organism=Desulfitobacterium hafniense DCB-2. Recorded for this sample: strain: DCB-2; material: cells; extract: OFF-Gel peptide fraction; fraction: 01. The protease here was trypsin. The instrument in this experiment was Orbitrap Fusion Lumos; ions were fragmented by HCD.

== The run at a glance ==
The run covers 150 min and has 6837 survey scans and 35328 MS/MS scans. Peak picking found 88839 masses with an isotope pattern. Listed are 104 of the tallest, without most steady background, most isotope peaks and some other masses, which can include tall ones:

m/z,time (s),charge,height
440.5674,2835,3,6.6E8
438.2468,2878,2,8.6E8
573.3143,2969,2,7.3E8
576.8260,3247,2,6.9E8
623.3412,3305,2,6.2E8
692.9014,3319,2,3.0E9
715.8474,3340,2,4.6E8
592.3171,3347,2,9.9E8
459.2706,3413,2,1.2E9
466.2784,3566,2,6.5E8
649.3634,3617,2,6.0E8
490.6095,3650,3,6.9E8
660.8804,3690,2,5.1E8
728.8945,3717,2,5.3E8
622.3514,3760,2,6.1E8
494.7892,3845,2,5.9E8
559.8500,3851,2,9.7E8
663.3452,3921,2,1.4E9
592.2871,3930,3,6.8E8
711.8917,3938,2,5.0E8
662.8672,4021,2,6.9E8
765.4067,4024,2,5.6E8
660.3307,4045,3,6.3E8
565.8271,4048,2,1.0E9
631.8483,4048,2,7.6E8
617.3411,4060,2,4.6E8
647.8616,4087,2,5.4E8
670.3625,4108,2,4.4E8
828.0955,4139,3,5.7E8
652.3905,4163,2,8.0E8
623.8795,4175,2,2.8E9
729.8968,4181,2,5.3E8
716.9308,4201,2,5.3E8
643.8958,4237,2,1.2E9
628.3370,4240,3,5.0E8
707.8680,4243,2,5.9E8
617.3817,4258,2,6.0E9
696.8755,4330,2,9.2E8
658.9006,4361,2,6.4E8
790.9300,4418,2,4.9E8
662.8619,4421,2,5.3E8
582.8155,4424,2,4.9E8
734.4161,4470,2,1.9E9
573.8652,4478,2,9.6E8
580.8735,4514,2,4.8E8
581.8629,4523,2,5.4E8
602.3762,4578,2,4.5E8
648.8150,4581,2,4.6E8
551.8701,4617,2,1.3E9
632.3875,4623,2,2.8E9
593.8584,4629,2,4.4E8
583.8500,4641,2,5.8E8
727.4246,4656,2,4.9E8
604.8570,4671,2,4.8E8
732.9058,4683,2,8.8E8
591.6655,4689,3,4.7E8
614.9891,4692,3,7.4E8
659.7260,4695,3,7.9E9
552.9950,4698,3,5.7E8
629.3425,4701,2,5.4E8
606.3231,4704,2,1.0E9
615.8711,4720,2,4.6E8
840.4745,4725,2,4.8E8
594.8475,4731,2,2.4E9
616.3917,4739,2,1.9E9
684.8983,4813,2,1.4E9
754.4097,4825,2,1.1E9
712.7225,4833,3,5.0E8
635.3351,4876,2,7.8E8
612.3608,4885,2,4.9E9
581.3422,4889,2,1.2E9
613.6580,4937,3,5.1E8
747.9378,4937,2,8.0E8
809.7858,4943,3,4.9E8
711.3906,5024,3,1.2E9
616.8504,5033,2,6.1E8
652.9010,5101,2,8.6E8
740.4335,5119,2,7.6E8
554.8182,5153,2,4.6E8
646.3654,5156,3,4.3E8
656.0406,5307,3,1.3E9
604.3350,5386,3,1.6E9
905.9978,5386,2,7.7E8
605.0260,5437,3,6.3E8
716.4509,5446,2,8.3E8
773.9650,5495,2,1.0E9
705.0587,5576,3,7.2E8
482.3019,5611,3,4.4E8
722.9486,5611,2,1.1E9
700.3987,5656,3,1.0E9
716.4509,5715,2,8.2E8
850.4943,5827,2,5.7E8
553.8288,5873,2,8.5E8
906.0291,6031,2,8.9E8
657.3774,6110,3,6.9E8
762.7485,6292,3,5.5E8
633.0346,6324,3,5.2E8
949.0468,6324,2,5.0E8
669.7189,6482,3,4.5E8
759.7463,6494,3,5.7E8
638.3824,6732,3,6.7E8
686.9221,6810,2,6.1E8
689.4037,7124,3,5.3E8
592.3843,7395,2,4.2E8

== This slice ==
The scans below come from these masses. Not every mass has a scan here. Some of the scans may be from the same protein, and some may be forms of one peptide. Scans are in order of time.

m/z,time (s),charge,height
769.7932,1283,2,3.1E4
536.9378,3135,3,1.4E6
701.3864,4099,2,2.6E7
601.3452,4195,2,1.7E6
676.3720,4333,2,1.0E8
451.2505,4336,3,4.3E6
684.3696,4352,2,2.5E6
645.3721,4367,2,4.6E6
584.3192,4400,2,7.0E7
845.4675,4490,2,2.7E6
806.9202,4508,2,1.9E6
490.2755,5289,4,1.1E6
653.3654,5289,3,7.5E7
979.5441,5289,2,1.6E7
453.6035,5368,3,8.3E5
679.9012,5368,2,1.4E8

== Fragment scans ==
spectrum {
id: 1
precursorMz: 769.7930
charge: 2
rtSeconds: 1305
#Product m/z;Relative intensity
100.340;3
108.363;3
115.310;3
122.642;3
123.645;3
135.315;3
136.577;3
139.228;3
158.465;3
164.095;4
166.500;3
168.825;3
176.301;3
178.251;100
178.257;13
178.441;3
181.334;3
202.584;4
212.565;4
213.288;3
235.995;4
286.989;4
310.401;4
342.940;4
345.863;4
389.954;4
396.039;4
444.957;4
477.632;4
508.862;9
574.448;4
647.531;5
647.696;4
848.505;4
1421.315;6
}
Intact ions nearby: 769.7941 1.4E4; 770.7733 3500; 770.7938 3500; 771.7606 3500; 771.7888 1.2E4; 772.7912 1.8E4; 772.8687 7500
Fragment matches: none
Ranked matches: not identified

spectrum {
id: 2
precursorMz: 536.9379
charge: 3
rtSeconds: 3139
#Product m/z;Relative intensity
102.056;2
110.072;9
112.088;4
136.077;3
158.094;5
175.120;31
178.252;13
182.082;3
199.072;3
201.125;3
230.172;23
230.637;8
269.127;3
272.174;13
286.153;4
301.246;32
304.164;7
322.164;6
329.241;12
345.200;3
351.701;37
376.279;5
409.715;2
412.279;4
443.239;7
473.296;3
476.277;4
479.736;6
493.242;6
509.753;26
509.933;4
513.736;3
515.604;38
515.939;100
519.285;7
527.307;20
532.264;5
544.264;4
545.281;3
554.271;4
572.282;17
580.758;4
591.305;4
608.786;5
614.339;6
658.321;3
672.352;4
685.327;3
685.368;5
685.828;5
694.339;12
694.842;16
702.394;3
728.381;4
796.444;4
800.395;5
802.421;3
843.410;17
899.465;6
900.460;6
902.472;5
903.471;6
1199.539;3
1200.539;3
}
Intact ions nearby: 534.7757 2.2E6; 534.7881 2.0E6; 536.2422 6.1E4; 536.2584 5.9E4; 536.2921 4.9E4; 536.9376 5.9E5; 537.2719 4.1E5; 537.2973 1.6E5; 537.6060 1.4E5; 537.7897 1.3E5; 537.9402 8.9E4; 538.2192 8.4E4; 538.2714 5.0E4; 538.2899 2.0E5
Fragment matches:
175.120	y1
304.164	y2
230.637	y3++
702.394	y5
351.701	y5++
509.753	y8++
329.241	b1
476.277	b2
591.305	b3
158.094	y1-NH3
286.153	y2-H2O
443.239	y3-NH3
572.282	y4-NH3
685.368	y5-NH3
800.395	y6-NH3
412.279	b2-CH4SO
527.307	b3-CH4SO
614.339	b4-CH4SO
728.381	b5-CH4SO
843.410	b6-CH4SO
301.246	a1
515.604	prec-CH4SO+++
102.056	immonium E
112.088	immonium R-NH3
230.172	whole tag
Ranked matches:
1) (tmt)-VM(ox)DSNDLERER (99%)

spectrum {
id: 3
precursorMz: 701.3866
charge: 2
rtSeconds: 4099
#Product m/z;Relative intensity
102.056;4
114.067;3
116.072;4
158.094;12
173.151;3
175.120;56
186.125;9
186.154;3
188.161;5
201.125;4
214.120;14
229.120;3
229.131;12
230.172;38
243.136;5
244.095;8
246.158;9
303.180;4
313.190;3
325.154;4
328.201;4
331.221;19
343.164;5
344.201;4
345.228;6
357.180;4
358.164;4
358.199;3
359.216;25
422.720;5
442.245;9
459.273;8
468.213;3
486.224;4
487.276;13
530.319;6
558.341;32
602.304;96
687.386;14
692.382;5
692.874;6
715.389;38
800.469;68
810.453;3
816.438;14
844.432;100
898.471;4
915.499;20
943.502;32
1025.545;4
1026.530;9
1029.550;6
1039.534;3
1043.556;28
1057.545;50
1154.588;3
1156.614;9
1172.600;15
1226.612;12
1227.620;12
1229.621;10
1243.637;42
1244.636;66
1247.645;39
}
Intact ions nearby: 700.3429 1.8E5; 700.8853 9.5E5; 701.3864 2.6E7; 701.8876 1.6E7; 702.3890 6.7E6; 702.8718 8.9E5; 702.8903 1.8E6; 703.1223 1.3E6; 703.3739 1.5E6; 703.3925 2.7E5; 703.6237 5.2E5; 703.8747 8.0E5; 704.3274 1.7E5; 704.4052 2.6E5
Fragment matches:
175.120	y1
246.158	y2
345.228	y3
459.273	y4
558.341	y5
687.386	y6
800.469	y7
915.499	y8
1043.556	y9
359.216	b1
487.276	b2
602.304	b3
715.389	b4
844.432	b5
943.502	b6
1057.545	b7
1156.614	b8
158.094	y1-NH3
229.131	y2-NH3
328.201	y3-NH3
442.245	y4-NH3
898.471	y8-NH3
1025.545	y9-H2O
1026.530	y9-NH3
1039.534	b7-H2O
331.221	a1
816.438	a5
1029.550	a7
692.382	prec-H2O++
692.874	prec-NH3++
186.125	int(VN-CO)
201.125	int(DI-CO)
214.120	int(VN)
229.120	int(DI)
243.136	int(IE)
244.095	int(QD)
313.190	int(VNV)
325.154	int(EVN-H2O)
343.164	int(EVN)
357.180	int(QDI)
358.164	int(DIE)
486.224	int(QDIE)
102.056	immonium E
230.172	whole tag
Ranked matches:
1) (tmt)-EQDIEVNVAR (99%)

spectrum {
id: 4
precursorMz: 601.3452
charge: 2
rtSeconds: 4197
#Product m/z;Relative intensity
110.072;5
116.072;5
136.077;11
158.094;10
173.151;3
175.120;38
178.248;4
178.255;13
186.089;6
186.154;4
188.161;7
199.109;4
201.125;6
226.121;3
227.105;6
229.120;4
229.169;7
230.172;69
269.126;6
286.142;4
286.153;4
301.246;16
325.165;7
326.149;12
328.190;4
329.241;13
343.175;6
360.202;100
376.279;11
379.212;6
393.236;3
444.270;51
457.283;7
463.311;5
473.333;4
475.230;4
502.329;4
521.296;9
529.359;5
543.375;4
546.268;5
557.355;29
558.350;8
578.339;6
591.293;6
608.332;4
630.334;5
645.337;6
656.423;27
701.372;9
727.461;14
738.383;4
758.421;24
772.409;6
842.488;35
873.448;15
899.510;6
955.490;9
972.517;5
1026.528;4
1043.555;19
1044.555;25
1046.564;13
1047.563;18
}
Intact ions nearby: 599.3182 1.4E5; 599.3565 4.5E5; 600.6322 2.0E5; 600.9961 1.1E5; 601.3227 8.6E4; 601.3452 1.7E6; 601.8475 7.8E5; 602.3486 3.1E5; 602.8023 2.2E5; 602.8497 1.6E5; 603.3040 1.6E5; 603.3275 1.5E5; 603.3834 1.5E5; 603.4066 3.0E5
Fragment matches:
175.120	y1
360.202	y3
475.230	y4
546.268	y5
645.337	y6
758.421	y7
873.448	y8
329.241	b1
444.270	b2
557.355	b3
656.423	b4
727.461	b5
842.488	b6
899.510	b7
158.094	y1-NH3
286.153	y2-NH3
343.175	y3-NH3
301.246	a1
529.359	a3
186.089	int(GQ)
201.125	int(DI-CO)
229.120	int(DI)
286.142	int(VAD)
328.190	int(DIV)
230.172	whole tag
Ranked matches:
1) (tmt)-VDIVADGQR (99%)

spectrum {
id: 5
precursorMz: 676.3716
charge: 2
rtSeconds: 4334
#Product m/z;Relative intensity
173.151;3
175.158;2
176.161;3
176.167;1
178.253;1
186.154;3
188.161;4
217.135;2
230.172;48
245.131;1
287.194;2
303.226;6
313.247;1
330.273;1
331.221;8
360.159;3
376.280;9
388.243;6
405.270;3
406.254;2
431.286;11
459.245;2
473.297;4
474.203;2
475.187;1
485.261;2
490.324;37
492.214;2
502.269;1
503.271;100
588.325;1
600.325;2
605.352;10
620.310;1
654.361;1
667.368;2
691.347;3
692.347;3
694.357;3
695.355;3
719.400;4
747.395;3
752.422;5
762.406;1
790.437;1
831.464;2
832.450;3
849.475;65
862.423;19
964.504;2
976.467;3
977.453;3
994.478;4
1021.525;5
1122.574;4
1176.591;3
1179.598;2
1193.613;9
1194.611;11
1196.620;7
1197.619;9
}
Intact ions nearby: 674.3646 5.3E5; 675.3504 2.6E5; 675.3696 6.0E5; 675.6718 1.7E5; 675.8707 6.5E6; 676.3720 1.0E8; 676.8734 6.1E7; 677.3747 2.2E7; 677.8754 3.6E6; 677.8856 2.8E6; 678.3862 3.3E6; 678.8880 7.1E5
Fragment matches:
376.280	y1
490.324	y2
605.352	y3
752.422	y4
849.475	y5
964.504	y6
1021.525	y7
331.221	b1
388.243	b2
503.271	b3
600.325	b4
747.395	b5
862.423	b6
976.467	b7
473.297	y2-NH3
588.325	y3-NH3
831.464	y5-H2O
832.450	y5-NH3
485.261	b3-H2O
303.226	a1
719.400	a5
667.368	prec-H2O++
217.135	int(PF-CO)
245.131	int(PF)
360.159	int(DPF)
474.203	int(PFDN)
475.187	int(DPFD)
230.172	whole tag
Ranked matches:
1) (tmt)-TGDPFDNK(tmt) (99%)

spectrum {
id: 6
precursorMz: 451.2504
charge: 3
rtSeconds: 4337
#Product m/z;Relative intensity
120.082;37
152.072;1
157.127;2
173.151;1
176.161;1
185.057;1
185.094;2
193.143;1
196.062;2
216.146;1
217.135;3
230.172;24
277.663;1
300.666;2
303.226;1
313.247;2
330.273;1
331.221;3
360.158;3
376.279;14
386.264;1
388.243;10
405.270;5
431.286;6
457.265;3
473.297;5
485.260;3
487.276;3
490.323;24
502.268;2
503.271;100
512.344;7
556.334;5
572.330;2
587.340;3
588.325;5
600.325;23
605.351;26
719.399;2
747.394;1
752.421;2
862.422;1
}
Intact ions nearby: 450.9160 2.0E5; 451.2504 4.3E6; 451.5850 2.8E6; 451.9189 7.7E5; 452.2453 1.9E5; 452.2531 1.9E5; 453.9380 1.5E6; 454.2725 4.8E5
Same neutral mass as scan 5, at another charge and at about the same time. The peaks in common include that scan's b3, b4, b5, b6, y1, y2, y3 and y4.
Fragment matches:
376.279	y1
490.323	y2
605.351	y3
752.421	y4
331.221	b1
388.243	b2
503.271	b3
600.325	b4
747.394	b5
862.422	b6
473.297	y2-NH3
587.340	y3-H2O
588.325	y3-NH3
485.260	b3-H2O
303.226	a1
572.330	a4
719.399	a5
360.158	int(DPF)
120.082	immonium F
230.172	whole tag
Ranked matches:
1) (tmt)-TGDPFDNK(tmt) (99%)

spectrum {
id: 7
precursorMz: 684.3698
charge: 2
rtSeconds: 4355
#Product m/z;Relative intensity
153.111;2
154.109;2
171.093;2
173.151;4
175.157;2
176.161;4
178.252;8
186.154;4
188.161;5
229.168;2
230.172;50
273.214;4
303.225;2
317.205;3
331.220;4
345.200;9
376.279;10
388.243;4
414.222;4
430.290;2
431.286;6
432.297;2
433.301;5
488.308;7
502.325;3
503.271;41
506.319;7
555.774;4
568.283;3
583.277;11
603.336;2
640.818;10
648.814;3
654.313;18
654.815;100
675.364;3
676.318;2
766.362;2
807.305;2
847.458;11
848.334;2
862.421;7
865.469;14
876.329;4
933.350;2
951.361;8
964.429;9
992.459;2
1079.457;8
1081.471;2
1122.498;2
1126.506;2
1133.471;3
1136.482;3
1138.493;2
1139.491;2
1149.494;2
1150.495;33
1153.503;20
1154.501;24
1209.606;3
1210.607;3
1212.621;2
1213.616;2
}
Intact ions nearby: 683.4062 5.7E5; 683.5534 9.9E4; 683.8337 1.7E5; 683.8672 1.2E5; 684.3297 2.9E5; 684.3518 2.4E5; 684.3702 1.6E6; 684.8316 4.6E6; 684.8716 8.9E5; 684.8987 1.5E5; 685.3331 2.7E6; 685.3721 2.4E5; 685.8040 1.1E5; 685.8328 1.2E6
Fragment matches: none
Ranked matches: unidentified

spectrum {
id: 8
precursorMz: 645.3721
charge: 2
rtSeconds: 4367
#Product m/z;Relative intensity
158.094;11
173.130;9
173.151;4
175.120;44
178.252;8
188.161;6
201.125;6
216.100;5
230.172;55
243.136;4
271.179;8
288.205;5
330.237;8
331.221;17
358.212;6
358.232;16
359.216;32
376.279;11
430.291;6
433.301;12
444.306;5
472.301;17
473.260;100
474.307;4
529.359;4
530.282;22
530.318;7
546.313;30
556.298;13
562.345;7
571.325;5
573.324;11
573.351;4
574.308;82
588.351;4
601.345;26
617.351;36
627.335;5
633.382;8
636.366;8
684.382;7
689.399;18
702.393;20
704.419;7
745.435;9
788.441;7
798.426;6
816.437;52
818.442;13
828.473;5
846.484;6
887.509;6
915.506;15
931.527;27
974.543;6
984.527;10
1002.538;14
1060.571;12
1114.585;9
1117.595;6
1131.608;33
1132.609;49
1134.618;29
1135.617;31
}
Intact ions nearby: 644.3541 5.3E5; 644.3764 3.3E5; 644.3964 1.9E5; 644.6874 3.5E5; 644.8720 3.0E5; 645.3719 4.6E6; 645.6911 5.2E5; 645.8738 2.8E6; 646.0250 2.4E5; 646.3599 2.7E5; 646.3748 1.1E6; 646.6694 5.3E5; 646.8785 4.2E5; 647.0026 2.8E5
Fragment matches:
175.120	y1
288.205	y2
474.307	y4
588.351	y5
689.399	y6
818.442	y7
931.527	y8
359.216	b1
472.301	b2
601.345	b3
702.393	b4
816.437	b5
915.506	b6
1002.538	b7
158.094	y1-NH3
271.179	y2-NH3
358.212	y3-NH3
571.325	y5-NH3
684.382	b4-H2O
798.426	b5-H2O
984.527	b7-H2O
331.221	a1
444.306	a2
573.351	a3
788.441	a5
887.509	a6
974.543	a7
636.366	prec-H2O++
230.172	whole tag
Ranked matches:
1) (tmt)-EIETNVSLR (99%)

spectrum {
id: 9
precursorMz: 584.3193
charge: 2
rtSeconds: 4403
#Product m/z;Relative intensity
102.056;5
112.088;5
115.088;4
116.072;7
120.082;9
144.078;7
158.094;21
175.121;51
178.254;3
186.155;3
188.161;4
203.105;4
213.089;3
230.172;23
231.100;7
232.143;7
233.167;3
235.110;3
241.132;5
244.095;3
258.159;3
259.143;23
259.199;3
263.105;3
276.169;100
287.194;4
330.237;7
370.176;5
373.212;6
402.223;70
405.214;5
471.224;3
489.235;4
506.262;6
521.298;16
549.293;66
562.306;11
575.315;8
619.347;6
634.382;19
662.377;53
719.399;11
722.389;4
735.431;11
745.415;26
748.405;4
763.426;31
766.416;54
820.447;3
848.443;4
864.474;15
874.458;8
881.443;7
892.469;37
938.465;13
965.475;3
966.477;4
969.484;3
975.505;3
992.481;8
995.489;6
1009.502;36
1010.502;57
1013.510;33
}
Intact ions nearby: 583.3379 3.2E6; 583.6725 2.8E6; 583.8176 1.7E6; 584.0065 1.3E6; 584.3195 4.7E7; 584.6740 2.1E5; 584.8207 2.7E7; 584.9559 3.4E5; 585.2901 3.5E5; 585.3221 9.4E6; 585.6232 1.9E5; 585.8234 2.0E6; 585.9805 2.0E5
Fragment matches:
175.121	y1
276.169	y2
405.214	y3
506.262	y4
619.347	y5
766.416	y6
881.443	y7
287.194	b1
402.223	b2
549.293	b3
662.377	b4
763.426	b5
892.469	b6
158.094	y1-NH3
258.159	y2-H2O
259.143	y2-NH3
489.235	y4-NH3
748.405	y6-H2O
745.415	b5-H2O
874.458	b6-H2O
975.505	b7-H2O
259.199	a1
521.298	a3
634.382	a4
735.431	a5
864.474	a6
575.315	prec-H2O++
203.105	int(TE-CO)
213.089	int(TE-H2O)
231.100	int(TE)
235.110	int(DF-CO)
263.105	int(DF)
102.056	immonium E
112.088	immonium R-NH3
120.082	immonium F
230.172	whole tag
Ranked matches:
1) (tmt)-GDFLTETR (99%)

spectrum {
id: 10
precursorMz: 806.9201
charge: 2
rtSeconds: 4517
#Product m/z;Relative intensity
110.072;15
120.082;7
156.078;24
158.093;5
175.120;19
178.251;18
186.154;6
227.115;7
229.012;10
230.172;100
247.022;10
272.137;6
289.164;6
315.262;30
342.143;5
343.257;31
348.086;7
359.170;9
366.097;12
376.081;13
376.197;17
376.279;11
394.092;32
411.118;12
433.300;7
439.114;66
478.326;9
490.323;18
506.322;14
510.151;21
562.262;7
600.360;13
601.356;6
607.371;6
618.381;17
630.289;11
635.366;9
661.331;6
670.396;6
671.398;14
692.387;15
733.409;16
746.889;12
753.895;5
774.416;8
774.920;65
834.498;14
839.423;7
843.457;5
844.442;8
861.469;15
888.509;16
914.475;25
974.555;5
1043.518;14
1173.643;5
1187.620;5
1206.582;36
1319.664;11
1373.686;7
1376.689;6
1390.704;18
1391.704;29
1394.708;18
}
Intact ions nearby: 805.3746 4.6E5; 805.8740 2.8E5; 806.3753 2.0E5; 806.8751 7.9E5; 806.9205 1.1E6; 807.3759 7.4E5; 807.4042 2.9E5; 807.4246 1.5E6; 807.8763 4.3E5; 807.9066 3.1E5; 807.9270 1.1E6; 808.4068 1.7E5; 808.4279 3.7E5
Fragment matches:
175.120	y1
289.164	y2
376.197	y3
562.262	y5
661.331	y6
774.416	y7
343.257	b1
506.322	b2
635.366	b3
692.387	b4
839.423	b5
158.093	y1-NH3
272.137	y2-NH3
359.170	y3-NH3
914.475	y9-CH4SO
1043.518	y10-CH4SO
1206.582	y11-CH4SO
888.509	b6-CH4SO
1173.643	b9-CH4SO
315.262	a1
478.326	a2
607.371	a3
774.920	prec-CH4SO++
230.172	whole tag
Ranked matches:
1) (tmt)-IYEGM(ox)IVGESNR (99%)

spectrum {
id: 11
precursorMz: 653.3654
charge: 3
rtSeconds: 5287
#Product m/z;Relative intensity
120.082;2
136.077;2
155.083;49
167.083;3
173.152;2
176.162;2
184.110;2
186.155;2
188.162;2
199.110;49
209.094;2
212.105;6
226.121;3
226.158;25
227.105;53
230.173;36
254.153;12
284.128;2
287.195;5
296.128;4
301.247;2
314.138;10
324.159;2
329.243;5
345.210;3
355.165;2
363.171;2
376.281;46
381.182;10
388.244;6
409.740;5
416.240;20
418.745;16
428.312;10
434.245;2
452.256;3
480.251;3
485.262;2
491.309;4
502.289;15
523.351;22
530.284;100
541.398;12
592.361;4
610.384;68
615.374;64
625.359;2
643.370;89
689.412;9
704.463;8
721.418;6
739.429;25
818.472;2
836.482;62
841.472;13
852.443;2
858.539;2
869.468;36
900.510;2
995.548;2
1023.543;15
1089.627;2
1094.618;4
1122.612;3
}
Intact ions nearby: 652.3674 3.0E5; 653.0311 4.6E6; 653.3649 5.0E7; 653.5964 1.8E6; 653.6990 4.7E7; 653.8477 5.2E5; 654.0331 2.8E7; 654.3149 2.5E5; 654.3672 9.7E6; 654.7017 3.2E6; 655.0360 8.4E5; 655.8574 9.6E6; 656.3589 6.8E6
Fragment matches:
376.281	y1
523.351	y2
610.384	y3
739.429	y4
836.482	y5
418.745	y5++
1089.627	y8
287.195	b1
416.240	b2
530.284	b3
643.370	b4
869.468	b6
1023.543	b8
1122.612	b9
721.418	y4-H2O
818.472	y5-H2O
409.740	y5-H2O++
625.359	b4-H2O
852.443	b6-NH3
388.244	a2
502.289	a3
615.374	a4
841.472	a6
995.548	a8
1094.618	a9
155.083	int(PG)
199.110	int(PE-CO)
209.094	int(PE-H2O)
227.105	int(PE)
254.153	int(PGV)
284.128	int(EPG)
296.128	int(PES-H2O)
314.138	int(PES)
324.159	int(PEP)
381.182	int(PEPG)
480.251	int(PEPGV)
120.082	immonium F
230.173	whole tag
Ranked matches:
1) (tmt)-GENIPEPGVPESFK(tmt) (99%)

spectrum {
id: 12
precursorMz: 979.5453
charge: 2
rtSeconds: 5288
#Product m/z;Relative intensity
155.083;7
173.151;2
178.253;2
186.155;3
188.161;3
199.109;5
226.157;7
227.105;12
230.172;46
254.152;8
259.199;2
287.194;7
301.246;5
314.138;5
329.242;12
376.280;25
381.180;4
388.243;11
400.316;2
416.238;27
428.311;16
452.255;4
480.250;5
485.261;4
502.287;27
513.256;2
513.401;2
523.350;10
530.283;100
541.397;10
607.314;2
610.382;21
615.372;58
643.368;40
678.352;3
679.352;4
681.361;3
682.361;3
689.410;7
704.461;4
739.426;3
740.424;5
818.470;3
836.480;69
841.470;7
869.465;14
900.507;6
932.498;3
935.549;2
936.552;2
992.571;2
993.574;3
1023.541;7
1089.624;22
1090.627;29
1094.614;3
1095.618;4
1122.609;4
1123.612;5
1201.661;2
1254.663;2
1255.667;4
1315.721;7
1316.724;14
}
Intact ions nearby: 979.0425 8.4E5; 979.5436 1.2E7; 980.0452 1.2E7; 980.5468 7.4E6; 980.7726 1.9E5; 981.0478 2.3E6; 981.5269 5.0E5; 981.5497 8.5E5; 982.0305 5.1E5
The same neutral mass as scan 11, at another charge and at about the same time. The peaks in common include scan 11's b8, b9, y1, y2, y3, y4, y5 and y8.
Fragment matches:
376.280	y1
523.350	y2
610.382	y3
739.426	y4
836.480	y5
935.549	y6
992.571	y7
1089.624	y8
1315.721	y10
287.194	b1
416.238	b2
530.283	b3
643.368	b4
740.424	b5
869.465	b6
1023.541	b8
1122.609	b9
818.470	y5-H2O
513.256	b3-NH3
1201.661	b10-H2O
259.199	a1
388.243	a2
502.287	a3
615.372	a4
841.470	a6
1094.614	a9
155.083	int(PG)
199.109	int(PE-CO)
227.105	int(PE)
254.152	int(PGV)
314.138	int(PES)
381.180	int(PEPG)
480.250	int(PEPGV)
230.172	whole tag
936.552	y6 isotope
993.574	y7 isotope
1090.627	y8 isotope
1095.618	a9 isotope
1123.612	b9 isotope
Ranked matches:
1) (tmt)-GENIPEPGVPESFK(tmt) (99%)

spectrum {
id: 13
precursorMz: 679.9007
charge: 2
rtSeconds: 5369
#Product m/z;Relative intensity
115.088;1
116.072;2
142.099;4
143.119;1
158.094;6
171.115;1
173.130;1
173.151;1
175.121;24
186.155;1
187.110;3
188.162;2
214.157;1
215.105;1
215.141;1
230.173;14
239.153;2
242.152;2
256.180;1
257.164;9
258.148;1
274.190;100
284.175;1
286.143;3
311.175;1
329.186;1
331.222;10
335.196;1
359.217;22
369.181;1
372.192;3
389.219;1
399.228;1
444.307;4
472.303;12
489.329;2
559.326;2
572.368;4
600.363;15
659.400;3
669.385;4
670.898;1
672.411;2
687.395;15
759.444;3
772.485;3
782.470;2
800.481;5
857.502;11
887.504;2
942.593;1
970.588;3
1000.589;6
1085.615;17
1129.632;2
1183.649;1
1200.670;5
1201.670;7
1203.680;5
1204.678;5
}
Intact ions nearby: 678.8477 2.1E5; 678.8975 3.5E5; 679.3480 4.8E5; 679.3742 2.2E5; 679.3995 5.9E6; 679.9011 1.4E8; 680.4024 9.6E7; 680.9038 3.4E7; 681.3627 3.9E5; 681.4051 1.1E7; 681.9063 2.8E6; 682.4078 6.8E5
Fragment matches:
175.121	y1
274.190	y2
389.219	y3
559.326	y5
672.411	y6
759.444	y7
887.504	y8
1000.589	y9
359.217	b1
472.303	b2
600.363	b3
687.395	b4
800.481	b5
857.502	b6
970.588	b7
1085.615	b8
158.094	y1-NH3
256.180	y2-H2O
257.164	y2-NH3
372.192	y3-NH3
669.385	b4-H2O
782.470	b5-H2O
331.222	a1
444.307	a2
572.368	a3
659.400	a4
772.485	a5
942.593	a7
670.898	prec-H2O++
143.119	int(LG-CO)
171.115	int(LG)
187.110	int(DV-CO)
214.157	int(LQ-CO)
215.105	int(DV)
242.152	int(LQ)
258.148	int(SLG)
286.143	int(GLD)
311.175	int(LQS-H2O)
329.186	int(LQS)
399.228	int(LGLD)
230.173	whole tag
Ranked matches:
1) (tmt)-ELQSLGLDVR (99%)

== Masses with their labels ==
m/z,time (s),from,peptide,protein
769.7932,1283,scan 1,unknown,-
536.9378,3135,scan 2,(tmt)-VM(ox)DSNDLERER,bipA
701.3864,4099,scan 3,(tmt)-EQDIEVNVAR,bipA
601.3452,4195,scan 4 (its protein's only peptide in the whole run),(tmt)-VDIVADGQR,thiM (rests on one peptide)
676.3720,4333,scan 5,(tmt)-TGDPFDNK(tmt),rpoB
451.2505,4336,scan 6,(tmt)-TGDPFDNK(tmt),rpoB
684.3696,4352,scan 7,unknown,-
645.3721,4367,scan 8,(tmt)-EIETNVSLR,bipA
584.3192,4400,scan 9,(tmt)-GDFLTETR,bipA
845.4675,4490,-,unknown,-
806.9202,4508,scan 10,(tmt)-IYEGM(ox)IVGESNR,bipA
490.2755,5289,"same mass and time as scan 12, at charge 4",(tmt)-GENIPEPGVPESFK(tmt),rpoB
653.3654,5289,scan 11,(tmt)-GENIPEPGVPESFK(tmt),rpoB
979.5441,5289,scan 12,(tmt)-GENIPEPGVPESFK(tmt),rpoB
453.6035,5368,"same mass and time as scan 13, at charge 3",(tmt)-ELQSLGLDVR,rpoB
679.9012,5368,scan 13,(tmt)-ELQSLGLDVR,rpoB

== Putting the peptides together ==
- Scans 2, 3, 8, 9 and 10: 5 peptides of Large ribosomal subunit assembly factor BipA (bipA, B8FWE0). These scans cover residues 43-53, 339-347, 454-461 and 518-539 of its 610 residues.
- Scans 5, 6, 11, 12 and 13: 3 peptides of DNA-directed RNA polymerase subunit beta (rpoB, B8G1V8). These scans cover residues 924-931, 1018-1031 and 1036-1045 of its 1115 residues.